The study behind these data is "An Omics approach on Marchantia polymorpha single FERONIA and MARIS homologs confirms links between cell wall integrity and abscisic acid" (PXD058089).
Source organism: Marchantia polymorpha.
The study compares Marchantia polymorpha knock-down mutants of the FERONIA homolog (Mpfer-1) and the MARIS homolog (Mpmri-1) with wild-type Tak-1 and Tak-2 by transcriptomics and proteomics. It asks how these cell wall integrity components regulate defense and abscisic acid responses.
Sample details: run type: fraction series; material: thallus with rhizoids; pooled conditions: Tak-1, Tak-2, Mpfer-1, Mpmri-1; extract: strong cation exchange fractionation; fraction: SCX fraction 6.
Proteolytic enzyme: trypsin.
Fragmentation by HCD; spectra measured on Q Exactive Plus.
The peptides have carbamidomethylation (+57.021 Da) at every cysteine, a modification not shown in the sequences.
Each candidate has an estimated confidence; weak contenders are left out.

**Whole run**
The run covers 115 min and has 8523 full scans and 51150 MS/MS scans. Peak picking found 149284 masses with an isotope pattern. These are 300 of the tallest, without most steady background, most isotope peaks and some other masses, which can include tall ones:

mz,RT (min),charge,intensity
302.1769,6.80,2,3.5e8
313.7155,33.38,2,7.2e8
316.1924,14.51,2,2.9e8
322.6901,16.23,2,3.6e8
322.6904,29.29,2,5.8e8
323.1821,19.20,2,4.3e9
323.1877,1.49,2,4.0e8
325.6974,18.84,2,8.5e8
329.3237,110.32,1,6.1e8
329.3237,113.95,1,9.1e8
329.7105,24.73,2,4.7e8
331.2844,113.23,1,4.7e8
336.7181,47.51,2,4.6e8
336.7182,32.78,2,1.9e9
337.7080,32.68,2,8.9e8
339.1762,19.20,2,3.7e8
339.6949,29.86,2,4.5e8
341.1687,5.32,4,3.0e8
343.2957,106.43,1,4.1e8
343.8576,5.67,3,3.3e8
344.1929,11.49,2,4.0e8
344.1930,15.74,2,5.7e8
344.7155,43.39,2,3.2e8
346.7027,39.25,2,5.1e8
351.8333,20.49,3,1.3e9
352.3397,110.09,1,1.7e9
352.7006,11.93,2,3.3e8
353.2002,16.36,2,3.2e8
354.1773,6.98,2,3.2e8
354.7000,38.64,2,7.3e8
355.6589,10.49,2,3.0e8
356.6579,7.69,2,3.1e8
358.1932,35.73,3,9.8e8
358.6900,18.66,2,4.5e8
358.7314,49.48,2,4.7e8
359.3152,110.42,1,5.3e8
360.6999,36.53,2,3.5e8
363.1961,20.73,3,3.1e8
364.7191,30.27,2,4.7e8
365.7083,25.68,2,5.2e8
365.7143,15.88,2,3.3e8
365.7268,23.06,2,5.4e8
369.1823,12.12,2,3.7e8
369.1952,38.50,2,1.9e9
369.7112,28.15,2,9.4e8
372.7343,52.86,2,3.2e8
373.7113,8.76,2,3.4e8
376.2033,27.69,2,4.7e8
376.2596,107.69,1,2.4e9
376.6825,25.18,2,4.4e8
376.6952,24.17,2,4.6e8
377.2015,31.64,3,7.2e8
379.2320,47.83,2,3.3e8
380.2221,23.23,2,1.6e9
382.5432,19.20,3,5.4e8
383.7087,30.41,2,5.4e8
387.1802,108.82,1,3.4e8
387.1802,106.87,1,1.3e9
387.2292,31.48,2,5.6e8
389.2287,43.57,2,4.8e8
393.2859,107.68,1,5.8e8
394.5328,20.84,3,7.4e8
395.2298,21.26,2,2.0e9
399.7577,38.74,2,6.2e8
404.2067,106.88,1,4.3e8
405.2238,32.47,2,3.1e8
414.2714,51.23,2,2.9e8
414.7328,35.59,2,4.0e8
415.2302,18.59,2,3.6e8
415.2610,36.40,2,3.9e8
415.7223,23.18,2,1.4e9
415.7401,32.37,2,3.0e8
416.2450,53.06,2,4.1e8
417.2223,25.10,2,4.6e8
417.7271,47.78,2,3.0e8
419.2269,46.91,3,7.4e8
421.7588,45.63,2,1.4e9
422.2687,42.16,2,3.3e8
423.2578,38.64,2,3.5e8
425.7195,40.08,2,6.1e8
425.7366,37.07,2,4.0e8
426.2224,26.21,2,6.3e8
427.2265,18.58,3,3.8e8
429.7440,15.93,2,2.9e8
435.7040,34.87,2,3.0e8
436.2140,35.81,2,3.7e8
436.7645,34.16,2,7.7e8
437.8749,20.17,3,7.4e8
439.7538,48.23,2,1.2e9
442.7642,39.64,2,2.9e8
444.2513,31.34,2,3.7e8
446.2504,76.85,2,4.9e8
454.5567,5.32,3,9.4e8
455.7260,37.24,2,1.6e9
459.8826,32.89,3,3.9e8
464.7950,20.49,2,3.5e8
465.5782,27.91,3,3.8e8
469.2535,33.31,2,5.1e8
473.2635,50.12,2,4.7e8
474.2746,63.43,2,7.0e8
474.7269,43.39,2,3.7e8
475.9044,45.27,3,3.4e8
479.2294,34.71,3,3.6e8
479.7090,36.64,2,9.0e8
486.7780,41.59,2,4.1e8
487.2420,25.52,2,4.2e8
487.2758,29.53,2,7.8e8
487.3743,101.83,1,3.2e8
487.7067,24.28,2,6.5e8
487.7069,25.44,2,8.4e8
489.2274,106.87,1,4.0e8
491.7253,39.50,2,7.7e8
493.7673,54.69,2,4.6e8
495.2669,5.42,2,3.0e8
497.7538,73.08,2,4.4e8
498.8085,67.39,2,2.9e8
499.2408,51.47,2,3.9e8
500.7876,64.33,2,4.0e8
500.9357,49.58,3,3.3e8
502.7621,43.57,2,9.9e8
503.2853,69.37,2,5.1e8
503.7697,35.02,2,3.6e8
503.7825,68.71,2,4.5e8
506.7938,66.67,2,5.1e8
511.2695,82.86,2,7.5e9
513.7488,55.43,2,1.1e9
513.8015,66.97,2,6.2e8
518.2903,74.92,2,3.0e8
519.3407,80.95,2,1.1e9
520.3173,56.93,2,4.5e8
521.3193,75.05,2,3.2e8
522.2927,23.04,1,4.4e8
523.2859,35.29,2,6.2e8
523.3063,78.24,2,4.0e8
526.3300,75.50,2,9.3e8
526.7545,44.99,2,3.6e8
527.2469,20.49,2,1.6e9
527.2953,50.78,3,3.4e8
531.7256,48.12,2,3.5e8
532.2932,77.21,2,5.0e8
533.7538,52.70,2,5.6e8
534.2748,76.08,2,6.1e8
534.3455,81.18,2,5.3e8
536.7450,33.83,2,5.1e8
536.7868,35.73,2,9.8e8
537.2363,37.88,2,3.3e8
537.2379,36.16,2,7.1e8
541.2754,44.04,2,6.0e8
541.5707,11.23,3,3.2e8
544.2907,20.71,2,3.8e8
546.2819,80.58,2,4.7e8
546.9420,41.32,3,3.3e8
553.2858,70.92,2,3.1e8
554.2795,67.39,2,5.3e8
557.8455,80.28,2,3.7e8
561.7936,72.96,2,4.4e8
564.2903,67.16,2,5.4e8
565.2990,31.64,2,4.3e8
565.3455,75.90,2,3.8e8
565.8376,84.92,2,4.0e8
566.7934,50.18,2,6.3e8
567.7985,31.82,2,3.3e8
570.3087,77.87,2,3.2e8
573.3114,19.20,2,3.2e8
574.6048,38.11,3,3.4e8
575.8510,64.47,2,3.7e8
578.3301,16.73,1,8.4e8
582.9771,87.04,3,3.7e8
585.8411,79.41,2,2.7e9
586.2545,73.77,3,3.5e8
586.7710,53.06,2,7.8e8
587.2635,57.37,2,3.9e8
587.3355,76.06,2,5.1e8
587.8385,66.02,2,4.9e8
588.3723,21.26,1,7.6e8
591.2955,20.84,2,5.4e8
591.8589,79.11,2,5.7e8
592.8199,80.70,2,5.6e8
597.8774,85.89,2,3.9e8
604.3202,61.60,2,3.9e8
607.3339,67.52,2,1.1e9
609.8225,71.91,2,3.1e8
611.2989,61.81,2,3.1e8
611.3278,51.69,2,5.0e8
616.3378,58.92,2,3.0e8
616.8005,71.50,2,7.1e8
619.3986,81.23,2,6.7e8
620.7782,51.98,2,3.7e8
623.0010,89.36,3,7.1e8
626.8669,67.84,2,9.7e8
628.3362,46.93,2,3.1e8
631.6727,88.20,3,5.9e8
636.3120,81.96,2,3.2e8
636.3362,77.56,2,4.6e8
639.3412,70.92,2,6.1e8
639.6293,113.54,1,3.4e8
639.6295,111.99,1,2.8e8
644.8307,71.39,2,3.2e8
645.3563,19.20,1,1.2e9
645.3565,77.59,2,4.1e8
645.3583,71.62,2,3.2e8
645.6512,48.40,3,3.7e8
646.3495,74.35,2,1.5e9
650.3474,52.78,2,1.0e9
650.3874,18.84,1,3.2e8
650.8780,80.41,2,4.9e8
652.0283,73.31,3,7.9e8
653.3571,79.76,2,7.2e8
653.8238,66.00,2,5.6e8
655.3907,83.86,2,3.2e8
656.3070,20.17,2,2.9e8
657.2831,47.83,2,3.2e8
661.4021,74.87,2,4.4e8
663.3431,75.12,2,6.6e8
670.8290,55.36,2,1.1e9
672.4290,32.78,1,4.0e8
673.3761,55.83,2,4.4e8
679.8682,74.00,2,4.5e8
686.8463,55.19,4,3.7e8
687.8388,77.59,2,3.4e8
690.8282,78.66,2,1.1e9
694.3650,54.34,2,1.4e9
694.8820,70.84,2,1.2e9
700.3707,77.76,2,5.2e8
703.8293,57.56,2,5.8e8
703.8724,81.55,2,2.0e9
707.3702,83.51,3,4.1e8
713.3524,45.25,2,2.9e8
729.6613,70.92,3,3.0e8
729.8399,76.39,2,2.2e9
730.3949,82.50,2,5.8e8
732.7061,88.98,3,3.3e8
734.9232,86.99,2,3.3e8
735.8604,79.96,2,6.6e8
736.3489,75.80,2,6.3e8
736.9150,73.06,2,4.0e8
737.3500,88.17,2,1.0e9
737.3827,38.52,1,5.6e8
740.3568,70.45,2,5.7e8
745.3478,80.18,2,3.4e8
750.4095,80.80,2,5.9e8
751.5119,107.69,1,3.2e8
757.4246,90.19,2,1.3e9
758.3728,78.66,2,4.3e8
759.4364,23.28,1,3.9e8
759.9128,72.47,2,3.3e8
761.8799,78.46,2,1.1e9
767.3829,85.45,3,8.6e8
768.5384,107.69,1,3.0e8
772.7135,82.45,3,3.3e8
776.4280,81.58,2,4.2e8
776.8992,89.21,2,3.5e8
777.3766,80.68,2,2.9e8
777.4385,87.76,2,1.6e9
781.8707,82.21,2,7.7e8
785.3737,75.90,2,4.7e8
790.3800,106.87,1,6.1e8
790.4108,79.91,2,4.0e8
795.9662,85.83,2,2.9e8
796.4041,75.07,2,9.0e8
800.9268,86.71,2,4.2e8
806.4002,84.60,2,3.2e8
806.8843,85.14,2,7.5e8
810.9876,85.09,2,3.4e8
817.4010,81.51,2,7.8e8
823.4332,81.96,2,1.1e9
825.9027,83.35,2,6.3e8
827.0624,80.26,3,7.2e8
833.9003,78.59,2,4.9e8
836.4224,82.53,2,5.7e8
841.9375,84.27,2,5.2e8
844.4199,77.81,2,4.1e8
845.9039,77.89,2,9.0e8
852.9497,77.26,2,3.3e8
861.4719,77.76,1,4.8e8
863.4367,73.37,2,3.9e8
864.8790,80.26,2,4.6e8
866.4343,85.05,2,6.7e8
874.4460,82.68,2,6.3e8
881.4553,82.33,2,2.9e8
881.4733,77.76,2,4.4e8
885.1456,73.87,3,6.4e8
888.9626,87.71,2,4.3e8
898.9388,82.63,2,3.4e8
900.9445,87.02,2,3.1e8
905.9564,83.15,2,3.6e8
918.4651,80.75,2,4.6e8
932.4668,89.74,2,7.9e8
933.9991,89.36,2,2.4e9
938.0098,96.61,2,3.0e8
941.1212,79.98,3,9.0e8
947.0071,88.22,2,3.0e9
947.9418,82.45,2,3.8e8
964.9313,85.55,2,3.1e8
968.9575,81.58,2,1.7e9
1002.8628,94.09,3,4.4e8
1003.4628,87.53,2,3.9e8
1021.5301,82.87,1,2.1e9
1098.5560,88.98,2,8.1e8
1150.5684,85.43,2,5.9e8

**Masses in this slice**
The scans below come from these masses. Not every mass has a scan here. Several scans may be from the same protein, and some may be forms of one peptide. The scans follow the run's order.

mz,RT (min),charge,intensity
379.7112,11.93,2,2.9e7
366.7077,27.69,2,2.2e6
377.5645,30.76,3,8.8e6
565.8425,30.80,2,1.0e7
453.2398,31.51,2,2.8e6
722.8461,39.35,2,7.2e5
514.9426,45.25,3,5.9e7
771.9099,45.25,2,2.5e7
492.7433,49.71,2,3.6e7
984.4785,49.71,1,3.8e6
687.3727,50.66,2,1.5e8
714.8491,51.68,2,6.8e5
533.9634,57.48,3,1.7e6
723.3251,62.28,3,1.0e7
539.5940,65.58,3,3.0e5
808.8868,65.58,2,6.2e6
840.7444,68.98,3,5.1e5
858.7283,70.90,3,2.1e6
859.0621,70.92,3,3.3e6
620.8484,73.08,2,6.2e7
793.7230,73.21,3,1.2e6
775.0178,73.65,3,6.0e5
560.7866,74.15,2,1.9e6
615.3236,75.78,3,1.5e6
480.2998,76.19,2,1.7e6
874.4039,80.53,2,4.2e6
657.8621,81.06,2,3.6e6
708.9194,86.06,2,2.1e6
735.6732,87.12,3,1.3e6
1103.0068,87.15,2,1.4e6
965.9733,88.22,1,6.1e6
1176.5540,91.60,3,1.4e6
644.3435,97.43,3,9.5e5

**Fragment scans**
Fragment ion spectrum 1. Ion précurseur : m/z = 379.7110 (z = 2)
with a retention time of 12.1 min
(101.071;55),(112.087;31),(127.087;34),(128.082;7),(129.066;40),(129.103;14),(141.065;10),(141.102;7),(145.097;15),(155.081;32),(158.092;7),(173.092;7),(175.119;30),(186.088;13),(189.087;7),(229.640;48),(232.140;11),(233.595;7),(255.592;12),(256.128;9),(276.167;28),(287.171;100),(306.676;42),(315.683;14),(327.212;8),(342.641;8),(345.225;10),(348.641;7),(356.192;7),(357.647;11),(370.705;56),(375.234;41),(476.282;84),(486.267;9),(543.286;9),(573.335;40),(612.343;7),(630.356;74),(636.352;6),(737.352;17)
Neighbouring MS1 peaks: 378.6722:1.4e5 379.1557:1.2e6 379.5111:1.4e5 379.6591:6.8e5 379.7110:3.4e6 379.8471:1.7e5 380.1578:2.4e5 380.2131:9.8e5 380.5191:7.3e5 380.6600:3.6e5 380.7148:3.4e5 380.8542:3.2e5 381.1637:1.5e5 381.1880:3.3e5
Top hit: GAGPTVTR
Posterior probability: 99%
Source protein: Uncharacterized protein (AXG93_1615s1000, A0A176VUL2)
Explained peaks: {"y1": 175.12, "y2": 276.17, "y3": 375.23, "y4": 476.28, "y5": 573.34, "y5^2": 287.17, "y6": 630.36, "y6^2": 315.68, "b2": 129.07, "b3": 186.09, "y4-H2O^2": 229.64, "y6-H2O": 612.34, "y6-H2O^2": 306.68, "a2": 101.07, "a3": 158.09, "prec-H2O^2": 370.71, "GP-CO internal": 127.09, "GP internal": 155.08, "GPT internal": 256.13, "imm. R-NH3": 112.09}

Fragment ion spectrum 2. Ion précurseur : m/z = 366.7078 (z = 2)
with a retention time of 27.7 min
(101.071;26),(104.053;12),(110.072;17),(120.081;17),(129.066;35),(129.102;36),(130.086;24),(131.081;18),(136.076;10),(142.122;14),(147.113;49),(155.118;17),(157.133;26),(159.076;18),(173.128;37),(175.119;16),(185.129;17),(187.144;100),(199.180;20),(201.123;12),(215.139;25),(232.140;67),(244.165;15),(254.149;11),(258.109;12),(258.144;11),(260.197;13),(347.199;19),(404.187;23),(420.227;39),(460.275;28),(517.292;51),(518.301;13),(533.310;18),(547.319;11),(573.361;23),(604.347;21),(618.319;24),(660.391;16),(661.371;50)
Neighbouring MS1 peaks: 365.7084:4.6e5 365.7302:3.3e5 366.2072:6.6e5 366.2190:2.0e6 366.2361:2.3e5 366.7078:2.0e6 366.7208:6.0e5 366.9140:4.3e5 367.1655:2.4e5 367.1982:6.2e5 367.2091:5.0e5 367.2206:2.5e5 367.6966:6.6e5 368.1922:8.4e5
Top hit: AGAICLK
Posterior probability: 98%
Source protein: Urease (MARPO_0026s0042, A0A2R6XAR1)
Explained peaks: {"y1": 147.11, "y2": 260.20, "y3": 420.23, "y4": 533.31, "y5": 604.35, "y6": 661.37, "b2": 129.07, "y1-H2O": 129.10, "y1-NH3": 130.09, "a2": 101.07}

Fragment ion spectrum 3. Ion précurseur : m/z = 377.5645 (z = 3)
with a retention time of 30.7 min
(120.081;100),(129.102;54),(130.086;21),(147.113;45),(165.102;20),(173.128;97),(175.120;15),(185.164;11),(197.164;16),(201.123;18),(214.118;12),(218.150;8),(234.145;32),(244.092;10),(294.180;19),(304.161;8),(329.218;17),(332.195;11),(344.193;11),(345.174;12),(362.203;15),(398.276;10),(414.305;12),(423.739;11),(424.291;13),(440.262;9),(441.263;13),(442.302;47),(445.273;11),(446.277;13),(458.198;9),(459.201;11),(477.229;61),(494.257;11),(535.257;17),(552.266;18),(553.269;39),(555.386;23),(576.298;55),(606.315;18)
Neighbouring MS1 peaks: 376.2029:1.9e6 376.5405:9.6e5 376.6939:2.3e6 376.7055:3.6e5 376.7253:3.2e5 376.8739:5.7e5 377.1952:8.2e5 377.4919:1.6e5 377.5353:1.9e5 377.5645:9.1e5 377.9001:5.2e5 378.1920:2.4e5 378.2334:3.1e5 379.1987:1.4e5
Top hit: KTVILVDQSK
Posterior probability: 99%
Source protein: ribose-5-phosphate isomerase (AXG93_4332s1150, A0A176W2D7)
Explained peaks: {"y1": 147.11, "y2": 234.15, "y3": 362.20, "y4": 477.23, "y5": 576.30, "b3": 329.22, "b4": 442.30, "b5": 555.39, "y1-H2O": 129.10, "y1-NH3": 130.09, "y3-H2O": 344.19, "y3-NH3": 345.17, "b4-H2O": 424.29, "a4": 414.31}

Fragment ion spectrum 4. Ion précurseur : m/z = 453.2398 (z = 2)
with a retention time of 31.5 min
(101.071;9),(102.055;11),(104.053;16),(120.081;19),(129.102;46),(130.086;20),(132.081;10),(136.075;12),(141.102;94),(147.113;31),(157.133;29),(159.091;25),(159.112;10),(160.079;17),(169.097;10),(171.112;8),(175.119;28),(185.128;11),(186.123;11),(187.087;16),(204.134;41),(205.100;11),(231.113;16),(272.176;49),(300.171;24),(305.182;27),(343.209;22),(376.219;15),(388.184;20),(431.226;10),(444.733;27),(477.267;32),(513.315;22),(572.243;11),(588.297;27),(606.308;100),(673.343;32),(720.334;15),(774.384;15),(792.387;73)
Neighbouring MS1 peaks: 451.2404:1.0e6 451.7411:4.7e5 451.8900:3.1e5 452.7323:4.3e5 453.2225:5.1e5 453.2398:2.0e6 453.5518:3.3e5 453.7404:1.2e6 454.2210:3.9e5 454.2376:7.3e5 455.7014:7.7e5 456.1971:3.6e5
Top hit: IWETATGK
Posterior probability: 99%
Source protein: Uncharacterized protein (AXG93_3545s1000, A0A176VW06)
Explained peaks: {"y1": 147.11, "y2": 204.13, "y3": 305.18, "y4": 376.22, "y5": 477.27, "y6": 606.31, "y7": 792.39, "b2": 300.17, "y1-H2O": 129.10, "y1-NH3": 130.09, "y2-H2O": 186.12, "y6-H2O": 588.30, "y7-H2O": 774.38, "y7-NH3^2": 388.18, "a2": 272.18, "imm. E": 102.06, "imm. W": 159.09}

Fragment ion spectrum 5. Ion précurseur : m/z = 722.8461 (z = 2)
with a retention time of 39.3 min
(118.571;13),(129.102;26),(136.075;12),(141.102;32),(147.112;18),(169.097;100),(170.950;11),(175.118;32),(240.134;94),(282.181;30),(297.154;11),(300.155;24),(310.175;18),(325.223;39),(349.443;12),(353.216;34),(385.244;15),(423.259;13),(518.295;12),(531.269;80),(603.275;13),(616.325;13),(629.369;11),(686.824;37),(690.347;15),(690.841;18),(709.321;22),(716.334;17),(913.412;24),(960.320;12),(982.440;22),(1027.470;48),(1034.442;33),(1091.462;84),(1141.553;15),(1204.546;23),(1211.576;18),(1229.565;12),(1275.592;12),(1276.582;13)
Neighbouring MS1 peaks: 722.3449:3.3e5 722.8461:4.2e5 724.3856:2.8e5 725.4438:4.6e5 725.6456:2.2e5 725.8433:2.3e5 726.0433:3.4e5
Top hit: APALGGGGM(ox)GQPGAMR with an M+1 precursor
Posterior probability: 90%
Source protein: Peptidase A2 domain-containing protein (Mp_4g14680, A0AAF6B9X9)
Explained peaks: {"y1": 175.12, "y5": 531.27, "y11": 1034.44, "y12": 1091.46, "y13": 1204.55, "y14": 1275.59, "y15^2": 686.82, "b2": 169.10, "b3": 240.13, "b4": 353.22, "b11": 913.41, "y12-CH4SO": 1027.47, "a2": 141.10, "a4": 325.22, "prec-CH4SO^2": 690.35, "PAL internal": 282.18}

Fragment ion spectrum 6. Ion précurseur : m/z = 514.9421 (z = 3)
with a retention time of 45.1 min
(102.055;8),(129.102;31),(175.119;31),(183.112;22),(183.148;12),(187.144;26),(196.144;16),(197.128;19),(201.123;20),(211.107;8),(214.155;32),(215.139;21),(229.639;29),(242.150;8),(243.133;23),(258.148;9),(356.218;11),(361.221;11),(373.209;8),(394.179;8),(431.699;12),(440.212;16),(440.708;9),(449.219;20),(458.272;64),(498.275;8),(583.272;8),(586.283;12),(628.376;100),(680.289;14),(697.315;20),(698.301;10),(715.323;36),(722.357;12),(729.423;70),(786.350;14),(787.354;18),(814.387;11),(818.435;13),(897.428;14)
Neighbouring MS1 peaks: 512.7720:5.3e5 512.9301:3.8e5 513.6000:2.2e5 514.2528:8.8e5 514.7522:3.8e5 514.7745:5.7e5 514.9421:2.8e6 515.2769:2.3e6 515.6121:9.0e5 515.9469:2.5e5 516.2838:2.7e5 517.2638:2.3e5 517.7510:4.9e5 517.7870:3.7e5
Top hit: EVKEDNVTLGPSVR
Posterior probability: 99%
Source protein: 40S ribosomal protein S14 (AXG93_2167s1260, A0A176W5Q9)
Explained peaks: {"y1": 175.12, "y3": 361.22, "y4": 458.27, "y4^2": 229.64, "y5^2": 258.15, "y6": 628.38, "y7": 729.42, "b6": 715.32, "b7": 814.39, "b2-H2O": 211.11, "b5-H2O": 583.27, "b6-H2O": 697.32, "b6-NH3": 698.30, "b8-H2O": 897.43, "b8-H2O^2": 449.22, "a1": 102.06, "a2": 201.12, "TL-CO internal": 187.14, "TL-H2O internal": 197.13, "TL internal": 215.14}

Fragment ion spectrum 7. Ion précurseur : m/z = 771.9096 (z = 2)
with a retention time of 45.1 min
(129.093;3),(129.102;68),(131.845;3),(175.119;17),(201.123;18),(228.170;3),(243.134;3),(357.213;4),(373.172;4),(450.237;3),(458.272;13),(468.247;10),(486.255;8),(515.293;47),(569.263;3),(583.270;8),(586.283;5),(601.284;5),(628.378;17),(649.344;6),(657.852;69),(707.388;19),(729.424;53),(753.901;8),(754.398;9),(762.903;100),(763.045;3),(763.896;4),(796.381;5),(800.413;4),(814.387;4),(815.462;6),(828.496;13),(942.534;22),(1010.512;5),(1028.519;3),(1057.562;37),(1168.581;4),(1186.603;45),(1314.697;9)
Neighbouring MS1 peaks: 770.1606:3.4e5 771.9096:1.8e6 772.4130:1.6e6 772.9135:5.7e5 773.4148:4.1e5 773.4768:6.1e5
Same neutral mass as scan 6, in a different charge state and at about the same time. The peaks in common include scan 6's b7, y1, y4, y6 and y7.
Top hit: EVKEDNVTLGPSVR
Posterior probability: 99%
Source protein: 40S ribosomal protein S14 (AXG93_2167s1260, A0A176W5Q9)
Explained peaks: {"y1": 175.12, "y4": 458.27, "y5": 515.29, "y6": 628.38, "y7": 729.42, "y8": 828.50, "y9": 942.53, "y10": 1057.56, "y11": 1186.60, "y12": 1314.70, "y12^2": 657.85, "y13^2": 707.39, "b3": 357.21, "b4": 486.26, "b5": 601.28, "b7": 814.39, "b9": 1028.52, "y12-NH3^2": 649.34, "b4-H2O": 468.25, "b5-H2O": 583.27, "b7-H2O": 796.38, "b9-H2O": 1010.51, "a2": 201.12, "prec-H2O^2": 762.90, "VK internal": 228.17, "KED internal": 373.17}

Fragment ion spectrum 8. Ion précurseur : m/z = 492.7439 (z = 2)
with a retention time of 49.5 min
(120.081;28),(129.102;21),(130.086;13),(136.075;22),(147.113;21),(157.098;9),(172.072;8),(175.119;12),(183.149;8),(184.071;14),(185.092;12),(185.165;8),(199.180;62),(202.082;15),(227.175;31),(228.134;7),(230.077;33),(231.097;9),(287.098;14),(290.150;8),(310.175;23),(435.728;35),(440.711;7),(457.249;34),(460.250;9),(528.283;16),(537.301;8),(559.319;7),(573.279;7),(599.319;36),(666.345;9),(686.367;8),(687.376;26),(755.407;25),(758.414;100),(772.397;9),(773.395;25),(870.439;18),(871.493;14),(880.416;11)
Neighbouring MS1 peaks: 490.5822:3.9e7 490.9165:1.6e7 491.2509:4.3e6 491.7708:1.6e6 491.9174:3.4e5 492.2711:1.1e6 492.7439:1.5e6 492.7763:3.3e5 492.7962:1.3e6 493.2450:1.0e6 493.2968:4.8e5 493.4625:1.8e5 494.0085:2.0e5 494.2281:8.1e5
Top hit: NDGVAAFYK
Posterior probability: 99%
Source protein: Uncharacterized protein (AXG93_1615s1000, A0A176VUL2)
Explained peaks: {"y1": 147.11, "y2": 310.18, "y3": 457.25, "y4": 528.28, "y5": 599.32, "y7": 755.41, "y8": 870.44, "y8^2": 435.73, "b2": 230.08, "b3": 287.10, "y1-H2O": 129.10, "y1-NH3": 130.09, "a2": 202.08, "GV internal": 157.10, "GVA internal": 228.13, "AAF internal": 290.15, "imm. F": 120.08, "imm. Y": 136.08}

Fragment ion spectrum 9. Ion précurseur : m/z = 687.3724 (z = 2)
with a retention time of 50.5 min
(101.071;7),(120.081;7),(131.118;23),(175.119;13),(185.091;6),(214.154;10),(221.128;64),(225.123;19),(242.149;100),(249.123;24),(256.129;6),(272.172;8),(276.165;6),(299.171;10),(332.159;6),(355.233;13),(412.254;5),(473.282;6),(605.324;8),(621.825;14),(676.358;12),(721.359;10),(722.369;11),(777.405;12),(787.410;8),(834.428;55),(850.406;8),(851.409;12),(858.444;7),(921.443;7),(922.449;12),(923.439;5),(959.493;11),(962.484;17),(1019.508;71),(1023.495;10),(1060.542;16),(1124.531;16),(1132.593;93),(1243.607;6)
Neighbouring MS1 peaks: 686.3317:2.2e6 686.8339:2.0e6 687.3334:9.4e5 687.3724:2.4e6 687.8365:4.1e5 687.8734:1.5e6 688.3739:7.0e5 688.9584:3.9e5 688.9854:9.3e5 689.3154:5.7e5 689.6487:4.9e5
Top hit: IQLGQGTATEVTR
Posterior probability: 99%
Source protein: Uncharacterized protein (AXG93_1615s1000, A0A176VUL2)
Explained peaks: {"y1": 175.12, "y2": 276.17, "y5": 605.32, "y6": 676.36, "y7": 777.41, "y8": 834.43, "y9": 962.48, "y10": 1019.51, "y11": 1132.59, "b2": 242.15, "b3": 355.23, "b4": 412.25, "y12-H2O^2": 621.83, "b2-NH3": 225.12, "a2": 214.15, "QLG internal": 299.17, "imm. Q": 101.07}
Apparently also in the isolation window: TFTTAETM(ox)LNAR, charge 2, m/z 686.33; its peaks: b2 249.12, y4 473.28, y6 721.36, y7 850.41, y8 921.44

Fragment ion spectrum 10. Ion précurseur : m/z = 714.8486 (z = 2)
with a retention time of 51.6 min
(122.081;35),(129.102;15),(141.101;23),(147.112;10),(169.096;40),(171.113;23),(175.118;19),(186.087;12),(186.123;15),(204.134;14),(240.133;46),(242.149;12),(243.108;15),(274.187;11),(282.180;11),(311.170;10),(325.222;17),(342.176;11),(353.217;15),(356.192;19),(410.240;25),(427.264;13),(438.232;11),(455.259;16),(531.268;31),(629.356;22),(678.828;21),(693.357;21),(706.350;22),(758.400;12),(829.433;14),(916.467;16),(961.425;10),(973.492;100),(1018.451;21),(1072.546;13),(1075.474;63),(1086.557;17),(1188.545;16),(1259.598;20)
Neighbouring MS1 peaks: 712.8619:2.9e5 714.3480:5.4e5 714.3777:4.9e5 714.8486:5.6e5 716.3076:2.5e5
Top hit: APALGGGGMGQPGAMR with an M+1 precursor
Posterior probability: 99%
Source protein: Peptidase A2 domain-containing protein (Mp_4g14680, A0AAF6B9X9)
Explained peaks: {"y1": 175.12, "y5": 531.27, "y10": 961.43, "y11": 1018.45, "y12": 1075.47, "y14": 1259.60, "y15^2": 678.83, "b2": 169.10, "b3": 240.13, "b4": 353.22, "b5": 410.24, "a2": 141.10, "a4": 325.22, "LG internal": 171.11, "GQ internal": 186.09, "ALG internal": 242.15, "PAL internal": 282.18}

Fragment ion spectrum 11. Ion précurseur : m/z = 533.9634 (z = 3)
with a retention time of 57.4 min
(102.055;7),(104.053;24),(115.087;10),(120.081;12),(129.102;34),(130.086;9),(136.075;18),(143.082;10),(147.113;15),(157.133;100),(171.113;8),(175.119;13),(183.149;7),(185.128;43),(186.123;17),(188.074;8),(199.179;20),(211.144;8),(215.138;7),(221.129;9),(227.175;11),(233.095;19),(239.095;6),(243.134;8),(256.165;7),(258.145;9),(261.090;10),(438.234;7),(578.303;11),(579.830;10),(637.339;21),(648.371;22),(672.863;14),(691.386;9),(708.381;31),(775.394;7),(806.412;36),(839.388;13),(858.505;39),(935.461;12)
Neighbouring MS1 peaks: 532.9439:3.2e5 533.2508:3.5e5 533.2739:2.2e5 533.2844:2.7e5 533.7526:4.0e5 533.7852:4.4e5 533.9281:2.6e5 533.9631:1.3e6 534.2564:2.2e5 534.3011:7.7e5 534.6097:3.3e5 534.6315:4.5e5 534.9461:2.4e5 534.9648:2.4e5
Top hit: AIAAN(deam)DGKPLPLYQK
Posterior probability: 99%
Source protein: Uncharacterized protein (AXG93_1615s1000, A0A176VUL2)
Explained peaks: {"y1": 147.11, "y3": 438.23, "y5": 648.37, "y7": 858.51, "y10^2": 579.83, "y11^2": 637.34, "y12^2": 672.86, "y13^2": 708.38, "b2": 185.13, "b3": 256.17, "y1-H2O": 129.10, "y1-NH3": 130.09, "y2-NH3": 258.15, "a2": 157.13, "AA-CO internal": 115.09, "AA internal": 143.08, "PL-CO internal": 183.15, "GK internal": 186.12, "PL internal": 211.14, "imm. Y": 136.08}

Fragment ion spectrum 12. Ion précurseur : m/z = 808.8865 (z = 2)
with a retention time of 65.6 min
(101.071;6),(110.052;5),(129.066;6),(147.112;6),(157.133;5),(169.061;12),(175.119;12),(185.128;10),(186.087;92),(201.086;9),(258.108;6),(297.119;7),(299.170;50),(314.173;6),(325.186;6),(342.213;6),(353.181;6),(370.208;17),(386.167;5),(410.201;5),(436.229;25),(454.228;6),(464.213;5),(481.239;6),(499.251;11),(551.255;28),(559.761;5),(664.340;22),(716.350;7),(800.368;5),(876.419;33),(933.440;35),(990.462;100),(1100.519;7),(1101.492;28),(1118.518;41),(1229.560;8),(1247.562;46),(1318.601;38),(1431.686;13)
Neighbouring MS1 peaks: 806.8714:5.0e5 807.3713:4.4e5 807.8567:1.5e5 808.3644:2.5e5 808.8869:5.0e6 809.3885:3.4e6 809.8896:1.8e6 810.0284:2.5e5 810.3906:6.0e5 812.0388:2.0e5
Top hit: GQLAEQGGPDIDNFR
Posterior probability: 99%
Source protein: Urease (MARPO_0026s0042, A0A2R6XAR1)
Explained peaks: {"y1": 175.12, "y3": 436.23, "y4": 551.26, "y5": 664.34, "y7": 876.42, "y8": 933.44, "y9": 990.46, "y10": 1118.52, "y10^2": 559.76, "y11": 1247.56, "y12": 1318.60, "y13": 1431.69, "y13^2": 716.35, "b2": 186.09, "b3": 299.17, "b4": 370.21, "b5": 499.25, "y10-H2O": 1100.52, "y10-NH3": 1101.49, "y11-H2O": 1229.56, "b2-NH3": 169.06, "b4-NH3": 353.18, "b5-H2O": 481.24, "a4": 342.21, "prec-NH3^2": 800.37, "LA-CO internal": 157.13, "LA internal": 185.13, "AE internal": 201.09, "EQ internal": 258.11, "LAE internal": 314.17, "AEQG internal": 386.17, "imm. Q": 101.07}

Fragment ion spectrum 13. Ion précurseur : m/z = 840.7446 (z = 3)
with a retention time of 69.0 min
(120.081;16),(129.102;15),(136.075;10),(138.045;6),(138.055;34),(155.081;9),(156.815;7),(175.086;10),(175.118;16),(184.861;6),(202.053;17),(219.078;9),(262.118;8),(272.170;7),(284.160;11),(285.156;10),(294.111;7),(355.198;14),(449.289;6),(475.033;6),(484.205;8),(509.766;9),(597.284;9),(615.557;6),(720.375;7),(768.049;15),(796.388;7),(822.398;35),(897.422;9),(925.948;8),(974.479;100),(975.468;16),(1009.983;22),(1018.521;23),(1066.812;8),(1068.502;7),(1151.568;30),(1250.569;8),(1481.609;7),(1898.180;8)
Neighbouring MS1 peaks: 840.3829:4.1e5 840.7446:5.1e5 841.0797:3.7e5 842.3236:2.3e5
Top hit: AM(ox)PSVAPGPGASGDYKPATGGAIFER
Posterior probability: 60%
Source protein: Uncharacterized protein (AXG93_3545s1000, A0A176VW06), if the peptide is right
Explained peaks: {"y1": 175.12, "y10": 1018.52, "y10^2": 509.77, "y19^2": 925.95, "y20^2": 974.48, "y21^2": 1009.98, "y24^2": 1151.57, "y24^3": 768.05, "b2": 219.08, "b2-CH4SO": 155.08, "PSV internal": 284.16, "PSVA internal": 355.20, "imm. F": 120.08, "imm. Y": 136.08}

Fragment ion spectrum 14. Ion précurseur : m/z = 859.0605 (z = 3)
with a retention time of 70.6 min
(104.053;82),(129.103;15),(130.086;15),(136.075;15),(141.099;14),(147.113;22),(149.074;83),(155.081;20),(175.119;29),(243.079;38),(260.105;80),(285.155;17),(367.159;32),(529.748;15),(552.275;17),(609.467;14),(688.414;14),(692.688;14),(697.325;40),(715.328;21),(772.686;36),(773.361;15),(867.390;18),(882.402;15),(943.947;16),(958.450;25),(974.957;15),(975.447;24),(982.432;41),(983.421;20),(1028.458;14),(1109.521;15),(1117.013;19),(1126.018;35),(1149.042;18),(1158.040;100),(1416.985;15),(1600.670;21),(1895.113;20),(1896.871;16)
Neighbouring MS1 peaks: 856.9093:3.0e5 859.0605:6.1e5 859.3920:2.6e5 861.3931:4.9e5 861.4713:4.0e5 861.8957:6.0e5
Top hit: MQPGPDGKYPYTGSIDCAM(ox)QTLK with an M+1 precursor
Posterior probability: 90%
Source protein: Uncharacterized protein (AXG93_1615s1000, A0A176VUL2)
Explained peaks: {"y1": 147.11, "y8": 982.43, "y15^2": 882.40, "y17^2": 974.96, "y20^2": 1109.52, "y21^2": 1158.04, "b2": 260.11, "y1-H2O": 129.10, "y1-NH3": 130.09, "y21-H2O^2": 1149.04, "b2-NH3": 243.08, "PG internal": 155.08, "PGPD internal": 367.16, "PGPDGK internal": 552.28, "imm. M": 104.05, "imm. Y": 136.08}

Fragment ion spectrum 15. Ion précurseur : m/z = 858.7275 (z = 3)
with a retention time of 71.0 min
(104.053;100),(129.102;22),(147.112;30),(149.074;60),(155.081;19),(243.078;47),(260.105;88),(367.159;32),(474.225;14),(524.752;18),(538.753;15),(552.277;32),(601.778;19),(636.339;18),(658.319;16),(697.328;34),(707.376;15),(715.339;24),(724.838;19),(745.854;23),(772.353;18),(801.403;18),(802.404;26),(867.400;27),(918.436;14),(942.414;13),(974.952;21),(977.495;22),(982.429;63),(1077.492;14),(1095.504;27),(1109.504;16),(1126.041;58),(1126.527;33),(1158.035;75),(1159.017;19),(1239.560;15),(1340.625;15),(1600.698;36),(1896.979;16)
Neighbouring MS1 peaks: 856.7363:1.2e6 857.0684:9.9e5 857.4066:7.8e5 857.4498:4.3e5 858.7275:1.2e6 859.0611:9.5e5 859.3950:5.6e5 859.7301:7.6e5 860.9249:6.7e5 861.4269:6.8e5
Top hit: MQPGPDGKYPYTGSIDCAM(ox)QTLK
Posterior probability: 99%
Source protein: Uncharacterized protein (AXG93_1615s1000, A0A176VUL2)
Explained peaks: {"y1": 147.11, "y5": 636.34, "y6": 707.38, "y7": 867.40, "y8": 982.43, "y9": 1095.50, "y11": 1239.56, "y12": 1340.63, "y17^2": 974.95, "y20^2": 1109.50, "y21^2": 1158.04, "y21^3": 772.35, "b2": 260.11, "y1-H2O": 129.10, "y8-CH4SO": 918.44, "y9-H2O": 1077.49, "y21-CH4SO^2": 1126.04, "b2-NH3": 243.08, "PG internal": 155.08, "PGPD internal": 367.16, "KYPY internal": 552.28, "PDGKYP internal": 658.32, "imm. M": 104.05}

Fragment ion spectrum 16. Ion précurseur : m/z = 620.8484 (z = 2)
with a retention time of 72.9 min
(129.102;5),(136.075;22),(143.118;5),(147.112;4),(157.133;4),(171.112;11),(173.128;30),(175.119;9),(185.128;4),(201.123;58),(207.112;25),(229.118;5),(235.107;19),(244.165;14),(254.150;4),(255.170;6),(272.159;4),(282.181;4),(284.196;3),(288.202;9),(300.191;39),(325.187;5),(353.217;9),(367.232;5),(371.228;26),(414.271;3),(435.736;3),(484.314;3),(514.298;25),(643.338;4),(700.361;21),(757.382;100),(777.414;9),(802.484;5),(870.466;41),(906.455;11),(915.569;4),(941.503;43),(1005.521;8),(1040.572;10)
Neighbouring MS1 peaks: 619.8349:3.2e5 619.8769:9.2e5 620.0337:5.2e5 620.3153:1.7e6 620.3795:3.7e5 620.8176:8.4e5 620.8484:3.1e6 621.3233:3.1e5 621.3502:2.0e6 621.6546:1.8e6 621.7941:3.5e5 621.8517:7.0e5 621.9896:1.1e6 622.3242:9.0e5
Top hit: SLVALGGEPEIR
Posterior probability: 99%
Source protein: ribose-5-phosphate isomerase (AXG93_4332s1150, A0A176W2D7)
Explained peaks: {"y1": 175.12, "y2": 288.20, "y4": 514.30, "y5": 643.34, "y6": 700.36, "y7": 757.38, "y8": 870.47, "y8^2": 435.74, "y9": 941.50, "y10": 1040.57, "b2": 201.12, "b3": 300.19, "b4": 371.23, "b5": 484.31, "b3-H2O": 282.18, "b4-H2O": 353.22, "a2": 173.13, "VA-CO internal": 143.12, "AL-CO internal": 157.13, "VA internal": 171.11, "AL internal": 185.13, "LVA internal": 284.20}
Apparently also in the isolation window: AYVESFEGLPK, charge 2, m/z 620.32; its peaks: y1 147.11, b2 235.11, y2 244.17, y4 414.27, y7 777.41, y8 906.46, y9 1005.52

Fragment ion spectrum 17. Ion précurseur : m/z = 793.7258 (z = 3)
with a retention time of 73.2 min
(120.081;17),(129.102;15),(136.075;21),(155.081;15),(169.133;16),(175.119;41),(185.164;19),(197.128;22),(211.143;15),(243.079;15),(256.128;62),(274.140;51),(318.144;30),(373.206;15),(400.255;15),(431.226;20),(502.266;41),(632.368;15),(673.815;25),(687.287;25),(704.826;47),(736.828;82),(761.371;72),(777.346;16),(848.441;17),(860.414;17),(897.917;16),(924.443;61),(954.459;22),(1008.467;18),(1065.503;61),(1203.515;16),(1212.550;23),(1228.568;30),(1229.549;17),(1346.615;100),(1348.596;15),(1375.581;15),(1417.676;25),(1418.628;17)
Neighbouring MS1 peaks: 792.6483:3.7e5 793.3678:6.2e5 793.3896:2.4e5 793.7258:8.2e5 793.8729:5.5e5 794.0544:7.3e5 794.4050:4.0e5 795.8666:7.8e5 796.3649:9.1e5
Top hit: SSVVGTPGYLAPEYAESGHLSEK with an M+1 precursor
Posterior probability: 60%
Source protein: Protein kinase domain-containing protein (AXG93_2912s1380, A0A176WFX3), if the peptide is right
Explained peaks: {"y12": 1346.62, "y12^2": 673.82, "y13": 1417.68, "y17^2": 924.44, "b3": 274.14, "b4": 373.21, "y1-H2O": 129.10, "b3-H2O": 256.13, "PGY internal": 318.14, "PGYL internal": 431.23, "PGYLA internal": 502.27, "imm. Y": 136.08}

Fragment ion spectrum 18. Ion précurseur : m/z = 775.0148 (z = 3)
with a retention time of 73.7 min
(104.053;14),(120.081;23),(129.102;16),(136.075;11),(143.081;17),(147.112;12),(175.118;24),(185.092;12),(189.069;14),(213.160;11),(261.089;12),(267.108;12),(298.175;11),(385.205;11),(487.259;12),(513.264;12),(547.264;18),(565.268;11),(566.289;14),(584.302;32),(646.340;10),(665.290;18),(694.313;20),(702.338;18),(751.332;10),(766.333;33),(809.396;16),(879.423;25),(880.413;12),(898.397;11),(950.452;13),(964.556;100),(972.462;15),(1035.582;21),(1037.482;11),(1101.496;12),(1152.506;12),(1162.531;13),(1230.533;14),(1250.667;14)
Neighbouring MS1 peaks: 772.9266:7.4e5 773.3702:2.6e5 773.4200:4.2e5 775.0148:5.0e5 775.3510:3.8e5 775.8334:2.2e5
Top hit: EHNALEGFSGQDSALTEM(ox)VDR with an M+1 precursor
Posterior probability: 98%
Source protein: Urease (MARPO_0026s0042, A0A2R6XAR1)
Explained peaks: {"y1": 175.12, "y5": 665.29, "y6": 766.33, "y7": 879.42, "y8": 950.45, "y9": 1037.48, "y10": 1152.51, "b2": 267.11, "b5": 565.27, "b6": 694.31, "b7": 751.33, "b8": 898.40, "y6-CH4SO": 702.34, "b5-H2O": 547.26, "imm. M": 104.05, "imm. F": 120.08}

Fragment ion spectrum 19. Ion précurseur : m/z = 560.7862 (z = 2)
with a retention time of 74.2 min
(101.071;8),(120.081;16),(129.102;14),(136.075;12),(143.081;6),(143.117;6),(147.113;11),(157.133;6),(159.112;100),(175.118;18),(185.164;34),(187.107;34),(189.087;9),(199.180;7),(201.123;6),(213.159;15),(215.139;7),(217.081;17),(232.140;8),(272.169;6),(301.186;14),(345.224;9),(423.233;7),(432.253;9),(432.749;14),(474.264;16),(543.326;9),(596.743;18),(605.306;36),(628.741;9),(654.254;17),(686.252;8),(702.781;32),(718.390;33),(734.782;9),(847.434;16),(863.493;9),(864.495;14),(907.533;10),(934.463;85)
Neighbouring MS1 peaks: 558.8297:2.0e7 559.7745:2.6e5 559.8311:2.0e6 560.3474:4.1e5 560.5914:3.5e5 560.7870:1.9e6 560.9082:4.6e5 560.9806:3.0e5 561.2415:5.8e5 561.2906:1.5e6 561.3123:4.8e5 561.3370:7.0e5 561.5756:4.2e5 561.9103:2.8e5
Top hit: SVSELMELGR
Posterior probability: 99%
Source protein: Urease (MARPO_0026s0042, A0A2R6XAR1)
Explained peaks: {"y1": 175.12, "y2": 232.14, "y3": 345.22, "y4": 474.26, "y5": 605.31, "y6": 718.39, "y7": 847.43, "y8": 934.46, "b2": 187.11, "a2": 159.11, "SE-CO internal": 189.09, "SE internal": 217.08}

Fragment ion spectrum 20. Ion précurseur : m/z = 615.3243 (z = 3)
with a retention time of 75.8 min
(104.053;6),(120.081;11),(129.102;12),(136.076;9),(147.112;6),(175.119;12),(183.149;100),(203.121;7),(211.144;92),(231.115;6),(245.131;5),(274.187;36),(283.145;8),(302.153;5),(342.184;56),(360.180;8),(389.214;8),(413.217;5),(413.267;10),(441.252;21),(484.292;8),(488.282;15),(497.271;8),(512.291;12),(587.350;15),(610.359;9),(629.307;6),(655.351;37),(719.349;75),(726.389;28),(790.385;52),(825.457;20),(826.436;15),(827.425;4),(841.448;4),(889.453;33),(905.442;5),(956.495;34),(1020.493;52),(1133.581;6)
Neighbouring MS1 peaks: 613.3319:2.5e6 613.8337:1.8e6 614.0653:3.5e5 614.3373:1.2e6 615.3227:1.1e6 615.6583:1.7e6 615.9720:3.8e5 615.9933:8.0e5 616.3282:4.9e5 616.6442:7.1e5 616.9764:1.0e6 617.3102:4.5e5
Top hit: KDGPVITDLGNM(ox)VVDVR
Posterior probability: 99%
Source protein: ribose-5-phosphate isomerase (AXG93_4332s1150, A0A176W2D7)
Explained peaks: {"y1": 175.12, "y2": 274.19, "y3": 389.21, "y4": 488.28, "y5": 587.35, "y8": 905.44, "b5": 497.27, "b6": 610.36, "b8": 826.44, "b12^2": 629.31, "y8-CH4SO": 841.45, "imm. M": 104.05}

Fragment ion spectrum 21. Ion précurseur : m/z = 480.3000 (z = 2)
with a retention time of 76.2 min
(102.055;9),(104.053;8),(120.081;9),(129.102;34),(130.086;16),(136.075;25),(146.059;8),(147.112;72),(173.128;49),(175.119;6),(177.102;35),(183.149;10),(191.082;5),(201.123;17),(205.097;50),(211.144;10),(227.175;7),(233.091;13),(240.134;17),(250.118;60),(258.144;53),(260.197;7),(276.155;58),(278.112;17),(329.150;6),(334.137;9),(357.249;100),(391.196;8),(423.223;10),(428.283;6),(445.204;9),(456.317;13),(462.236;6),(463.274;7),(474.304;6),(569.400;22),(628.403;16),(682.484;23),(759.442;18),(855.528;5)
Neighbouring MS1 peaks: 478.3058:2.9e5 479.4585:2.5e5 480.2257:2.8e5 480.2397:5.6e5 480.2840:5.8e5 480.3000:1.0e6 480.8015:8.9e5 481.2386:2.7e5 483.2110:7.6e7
Top hit: NYILVPLK
Posterior probability: 99%
Source protein: Peptidase A2 domain-containing protein (Mp_4g14680, A0AAF6B9X9)
Explained peaks: {"y1": 147.11, "y2": 260.20, "y3": 357.25, "y4": 456.32, "y5": 569.40, "y6": 682.48, "b2": 278.11, "b3": 391.20, "y1-H2O": 129.10, "y1-NH3": 130.09, "a2": 250.12, "PL-CO internal": 183.15, "PL internal": 211.14, "IL internal": 227.18, "imm. Y": 136.08}

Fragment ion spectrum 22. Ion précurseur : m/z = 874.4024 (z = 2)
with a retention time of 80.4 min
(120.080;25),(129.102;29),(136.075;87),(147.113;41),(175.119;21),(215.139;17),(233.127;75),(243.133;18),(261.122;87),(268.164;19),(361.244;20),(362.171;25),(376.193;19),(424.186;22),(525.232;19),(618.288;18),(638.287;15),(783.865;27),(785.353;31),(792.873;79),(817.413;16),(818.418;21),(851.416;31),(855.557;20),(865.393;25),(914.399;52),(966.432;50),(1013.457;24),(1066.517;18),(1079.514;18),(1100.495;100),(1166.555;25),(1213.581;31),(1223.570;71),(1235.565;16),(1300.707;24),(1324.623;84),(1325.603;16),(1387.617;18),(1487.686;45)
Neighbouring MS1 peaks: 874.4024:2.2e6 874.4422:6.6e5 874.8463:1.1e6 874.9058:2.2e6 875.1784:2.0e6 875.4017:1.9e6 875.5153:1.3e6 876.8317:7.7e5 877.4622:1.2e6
Top hit: YPYTGSIDCAMQTLK
Posterior probability: 99%
Source protein: Uncharacterized protein (AXG93_1615s1000, A0A176VUL2)
Explained peaks: {"y1": 147.11, "y3": 361.24, "y7": 851.42, "y8": 966.43, "y9": 1079.51, "y10": 1166.56, "y11": 1223.57, "y12": 1324.62, "y13": 1487.69, "y14^2": 792.87, "b2": 261.12, "b3": 424.19, "b4": 525.23, "y1-H2O": 129.10, "y14-H2O^2": 783.87, "a2": 233.13, "prec-H2O^2": 865.39, "TL internal": 215.14, "PYT internal": 362.17, "imm. Y": 136.08}

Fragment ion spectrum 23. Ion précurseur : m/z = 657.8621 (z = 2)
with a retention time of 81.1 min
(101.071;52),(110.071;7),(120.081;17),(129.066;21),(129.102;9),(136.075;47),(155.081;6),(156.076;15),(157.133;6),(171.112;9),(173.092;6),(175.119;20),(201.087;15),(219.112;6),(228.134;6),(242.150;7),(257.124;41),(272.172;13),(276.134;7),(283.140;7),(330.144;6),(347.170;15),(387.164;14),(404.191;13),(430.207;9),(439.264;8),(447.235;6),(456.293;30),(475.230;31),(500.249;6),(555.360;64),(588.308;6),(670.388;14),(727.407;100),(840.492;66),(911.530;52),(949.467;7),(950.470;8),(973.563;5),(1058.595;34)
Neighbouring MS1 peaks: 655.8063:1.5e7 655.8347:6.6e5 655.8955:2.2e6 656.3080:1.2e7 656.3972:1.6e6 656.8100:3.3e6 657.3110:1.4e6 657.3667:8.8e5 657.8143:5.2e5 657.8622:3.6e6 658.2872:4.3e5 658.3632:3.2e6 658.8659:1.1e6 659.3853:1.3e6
Top hit: GAQFAIGDVPALR
Posterior probability: 99%
Source protein: Peptidase A2 domain-containing protein (Mp_4g14680, A0AAF6B9X9)
Explained peaks: {"y1": 175.12, "y4": 456.29, "y5": 555.36, "y6": 670.39, "y7": 727.41, "y8": 840.49, "y9": 911.53, "y10": 1058.60, "b2": 129.07, "b3": 257.12, "b4": 404.19, "b5": 475.23, "b6": 588.31, "y4-NH3": 439.26, "b4-NH3": 387.16, "a2": 101.07, "a5": 447.24, "IG internal": 171.11, "FA internal": 219.11, "AIG internal": 242.15, "QF internal": 276.13, "AQF internal": 347.17, "imm. F": 120.08}

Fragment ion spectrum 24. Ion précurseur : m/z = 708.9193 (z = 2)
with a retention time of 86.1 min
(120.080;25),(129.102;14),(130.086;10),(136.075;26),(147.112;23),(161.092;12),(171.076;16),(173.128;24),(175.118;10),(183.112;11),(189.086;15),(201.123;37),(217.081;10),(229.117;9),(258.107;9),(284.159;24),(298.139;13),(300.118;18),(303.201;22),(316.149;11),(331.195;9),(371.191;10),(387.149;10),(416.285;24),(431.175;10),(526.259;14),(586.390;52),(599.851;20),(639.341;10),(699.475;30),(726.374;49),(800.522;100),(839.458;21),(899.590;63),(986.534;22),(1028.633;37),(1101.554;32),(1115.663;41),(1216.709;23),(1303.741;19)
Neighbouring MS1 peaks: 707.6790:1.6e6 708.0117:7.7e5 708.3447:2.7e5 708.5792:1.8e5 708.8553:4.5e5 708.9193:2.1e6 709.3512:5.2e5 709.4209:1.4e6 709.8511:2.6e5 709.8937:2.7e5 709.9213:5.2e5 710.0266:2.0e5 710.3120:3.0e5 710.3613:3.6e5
Top hit: LSTSEVTLGILGVK
Posterior probability: 99%
Source protein: Peptidase A2 domain-containing protein (Mp_4g14680, A0AAF6B9X9)
Explained peaks: {"y1": 147.11, "y3": 303.20, "y4": 416.29, "y6": 586.39, "y7": 699.48, "y8": 800.52, "y9": 899.59, "y10": 1028.63, "y11": 1115.66, "y12": 1216.71, "y13": 1303.74, "b2": 201.12, "y1-H2O": 129.10, "y1-NH3": 130.09, "y12-H2O^2": 599.85, "b2-H2O": 183.11, "b3-H2O": 284.16, "b4-H2O": 371.19, "a2": 173.13, "ST-CO internal": 161.09, "ST-H2O internal": 171.08, "ST internal": 189.09, "SE internal": 217.08, "EV internal": 229.12, "SEV-H2O internal": 298.14, "SEV internal": 316.15}

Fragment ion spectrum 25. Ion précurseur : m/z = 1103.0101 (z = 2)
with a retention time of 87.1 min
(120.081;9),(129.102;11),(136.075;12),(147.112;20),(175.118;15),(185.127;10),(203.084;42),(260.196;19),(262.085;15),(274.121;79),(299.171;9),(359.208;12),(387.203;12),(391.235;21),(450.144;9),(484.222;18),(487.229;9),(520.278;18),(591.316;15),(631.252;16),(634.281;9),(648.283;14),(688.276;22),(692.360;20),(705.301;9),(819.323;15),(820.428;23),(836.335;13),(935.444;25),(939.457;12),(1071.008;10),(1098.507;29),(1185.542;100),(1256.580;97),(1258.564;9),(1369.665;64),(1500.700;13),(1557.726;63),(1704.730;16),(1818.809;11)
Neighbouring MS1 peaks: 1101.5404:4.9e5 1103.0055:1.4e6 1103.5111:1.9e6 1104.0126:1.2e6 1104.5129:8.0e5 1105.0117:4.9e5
Top hit: AMALNM(ox)GMLASYDQTAEMLK
Posterior probability: 99%
Source protein: Uncharacterized protein (AXG93_1615s1000, A0A176VUL2)
Explained peaks: {"y1": 147.11, "y2": 260.20, "y3": 391.24, "y4": 520.28, "y5": 591.32, "y6": 692.36, "y7": 820.43, "y8": 935.44, "y9": 1098.51, "y10": 1185.54, "y11": 1256.58, "y12": 1369.67, "y13": 1500.70, "y14": 1557.73, "y16": 1818.81, "b2": 203.08, "b3": 274.12, "b4": 387.20, "b6": 648.28, "b7": 705.30, "b8": 836.34, "y1-H2O": 129.10, "b5-NH3": 484.22, "b6-NH3": 631.25, "b7-NH3": 688.28, "b8-NH3": 819.32, "a4": 359.21, "prec-CH4SO^2": 1071.01, "AL internal": 185.13, "NM(ox) internal": 262.09, "ALN internal": 299.17, "NM(ox)GM internal": 450.14, "imm. Y": 136.08}

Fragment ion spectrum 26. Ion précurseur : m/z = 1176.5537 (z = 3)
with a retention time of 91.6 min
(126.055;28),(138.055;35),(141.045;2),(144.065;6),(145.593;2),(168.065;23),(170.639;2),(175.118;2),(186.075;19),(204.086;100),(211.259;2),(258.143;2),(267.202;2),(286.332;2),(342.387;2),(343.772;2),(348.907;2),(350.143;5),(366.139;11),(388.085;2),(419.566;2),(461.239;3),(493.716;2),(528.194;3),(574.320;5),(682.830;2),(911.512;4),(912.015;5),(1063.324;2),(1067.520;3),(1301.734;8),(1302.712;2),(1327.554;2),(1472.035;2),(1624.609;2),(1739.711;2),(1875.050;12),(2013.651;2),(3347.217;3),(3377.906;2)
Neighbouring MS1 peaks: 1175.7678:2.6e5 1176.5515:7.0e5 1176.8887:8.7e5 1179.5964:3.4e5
Top hit: no peptide assigned

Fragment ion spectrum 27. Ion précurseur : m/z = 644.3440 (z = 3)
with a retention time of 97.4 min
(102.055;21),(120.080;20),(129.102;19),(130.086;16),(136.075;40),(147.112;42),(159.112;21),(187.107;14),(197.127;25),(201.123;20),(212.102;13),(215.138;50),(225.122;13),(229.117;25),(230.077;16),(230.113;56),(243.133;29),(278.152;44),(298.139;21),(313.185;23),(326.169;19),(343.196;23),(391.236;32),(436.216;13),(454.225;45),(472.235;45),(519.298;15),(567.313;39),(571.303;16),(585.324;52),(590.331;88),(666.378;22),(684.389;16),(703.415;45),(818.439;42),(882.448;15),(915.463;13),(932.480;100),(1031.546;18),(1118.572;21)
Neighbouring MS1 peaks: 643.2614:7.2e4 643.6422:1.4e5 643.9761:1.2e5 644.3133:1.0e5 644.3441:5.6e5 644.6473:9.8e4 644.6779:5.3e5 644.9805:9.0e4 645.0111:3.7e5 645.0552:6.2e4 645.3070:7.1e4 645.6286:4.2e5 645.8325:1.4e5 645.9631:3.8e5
Top hit: EITQIVESVNDLAQIMK
Posterior probability: 99%
Source protein: t-SNARE coiled-coil homology domain-containing protein (AXG93_3102s1270, A0A176W9Q5)
Explained peaks: {"y1": 147.11, "y2": 278.15, "y3": 391.24, "y4": 519.30, "y5": 590.33, "y6": 703.42, "y7": 818.44, "y8": 932.48, "y9": 1031.55, "y10": 1118.57, "b2": 243.13, "b4": 472.24, "b5": 585.32, "b6": 684.39, "y1-H2O": 129.10, "y1-NH3": 130.09, "y8-NH3": 915.46, "b2-H2O": 225.12, "b3-H2O": 326.17, "b4-H2O": 454.23, "b5-H2O": 567.31, "b6-H2O": 666.38, "b8-H2O": 882.45, "a1": 102.06, "a2": 215.14, "SV-CO internal": 159.11, "SV internal": 187.11, "VE-CO internal": 201.12, "TQ-H2O internal": 212.10, "VE internal": 229.12, "ND internal": 230.08, "TQ internal": 230.11, "LAQ internal": 313.19, "ITQ internal": 343.20}

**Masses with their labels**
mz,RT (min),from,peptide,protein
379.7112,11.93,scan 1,GAGPTVTR,Uncharacterized protein (A0A176VUL2)
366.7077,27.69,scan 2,AGAICLK,Urease (A0A2R6XAR1)
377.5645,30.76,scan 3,KTVILVDQSK,ribose-5-phosphate isomerase (A0A176W2D7)
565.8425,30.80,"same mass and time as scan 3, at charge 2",KTVILVDQSK,ribose-5-phosphate isomerase (A0A176W2D7)
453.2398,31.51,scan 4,IWETATGK,Uncharacterized protein (A0A176VW06)
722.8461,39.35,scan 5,APALGGGGM(ox)GQPGAMR with an M+1 precursor,Peptidase A2 domain-containing protein (A0AAF6B9X9)
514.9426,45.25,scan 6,EVKEDNVTLGPSVR,40S ribosomal protein S14 (A0A176W5Q9)
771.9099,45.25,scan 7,EVKEDNVTLGPSVR,40S ribosomal protein S14 (A0A176W5Q9)
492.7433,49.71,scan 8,NDGVAAFYK,Uncharacterized protein (A0A176VUL2)
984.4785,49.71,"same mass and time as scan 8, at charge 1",NDGVAAFYK,Uncharacterized protein (A0A176VUL2)
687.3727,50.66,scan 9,IQLGQGTATEVTR,Uncharacterized protein (A0A176VUL2)
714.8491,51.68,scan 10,APALGGGGMGQPGAMR with an M+1 precursor,Peptidase A2 domain-containing protein (A0AAF6B9X9)
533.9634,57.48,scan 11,AIAAN(deam)DGKPLPLYQK,Uncharacterized protein (A0A176VUL2)
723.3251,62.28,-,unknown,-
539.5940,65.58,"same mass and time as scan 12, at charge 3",GQLAEQGGPDIDNFR,Urease (A0A2R6XAR1)
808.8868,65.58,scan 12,GQLAEQGGPDIDNFR,Urease (A0A2R6XAR1)
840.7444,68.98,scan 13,AM(ox)PSVAPGPGASGDYKPATGGAIFER (uncertain),"Uncharacterized protein (A0A176VW06), if the peptide is right"
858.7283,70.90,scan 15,MQPGPDGKYPYTGSIDCAM(ox)QTLK,Uncharacterized protein (A0A176VUL2)
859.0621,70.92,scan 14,MQPGPDGKYPYTGSIDCAM(ox)QTLK with an M+1 precursor,Uncharacterized protein (A0A176VUL2)
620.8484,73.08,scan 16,SLVALGGEPEIR,ribose-5-phosphate isomerase (A0A176W2D7)
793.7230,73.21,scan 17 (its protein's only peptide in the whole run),SSVVGTPGYLAPEYAESGHLSEK with an M+1 precursor (uncertain),"Protein kinase domain-containing protein (A0A176WFX3), if the peptide is right (rests on one peptide)"
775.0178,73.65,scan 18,EHNALEGFSGQDSALTEM(ox)VDR with an M+1 precursor,Urease (A0A2R6XAR1)
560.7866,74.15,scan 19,SVSELMELGR,Urease (A0A2R6XAR1)
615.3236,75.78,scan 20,KDGPVITDLGNM(ox)VVDVR,ribose-5-phosphate isomerase (A0A176W2D7)
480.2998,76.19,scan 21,NYILVPLK,Peptidase A2 domain-containing protein (A0AAF6B9X9)
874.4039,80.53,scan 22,YPYTGSIDCAMQTLK,Uncharacterized protein (A0A176VUL2)
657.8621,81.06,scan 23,GAQFAIGDVPALR,Peptidase A2 domain-containing protein (A0AAF6B9X9)
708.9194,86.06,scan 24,LSTSEVTLGILGVK,Peptidase A2 domain-containing protein (A0AAF6B9X9)
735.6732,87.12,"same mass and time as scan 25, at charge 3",AMALNM(ox)GMLASYDQTAEMLK,Uncharacterized protein (A0A176VUL2)
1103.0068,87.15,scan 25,AMALNM(ox)GMLASYDQTAEMLK,Uncharacterized protein (A0A176VUL2)
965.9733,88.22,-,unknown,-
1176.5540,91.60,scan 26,unknown,-
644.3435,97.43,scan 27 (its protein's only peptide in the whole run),EITQIVESVNDLAQIMK,t-SNARE coiled-coil homology domain-containing protein (A0A176W9Q5) (rests on one peptide)

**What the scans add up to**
- Scans 1, 8, 9, 11, 14, 15, 22 and 25: 7 peptides of Uncharacterized protein (AXG93_1615s1000, A0A176VUL2). These scans cover residues 47-59, 64-72, 99-113, 174-201 and 239-261 of its 302 residues.
- Scans 2, 12, 18 and 19: 4 peptides of Urease (MARPO_0026s0042, A0A2R6XAR1). These scans cover residues 53-62, 258-278, 486-492 and 661-675 of its 843 residues.
- Scans 3, 16 and 20: 3 peptides of ribose-5-phosphate isomerase (AXG93_4332s1150, A0A176W2D7). These scans cover residues 214-223, 249-260 and 265-281 of its 352 residues.
- Scans 5, 10, 21, 23 and 24: 4 peptides of Peptidase A2 domain-containing protein (Mp_4g14680, A0AAF6B9X9). These scans cover residues 151-158, 289-302, 343-358 and 387-399 of its 433 residues.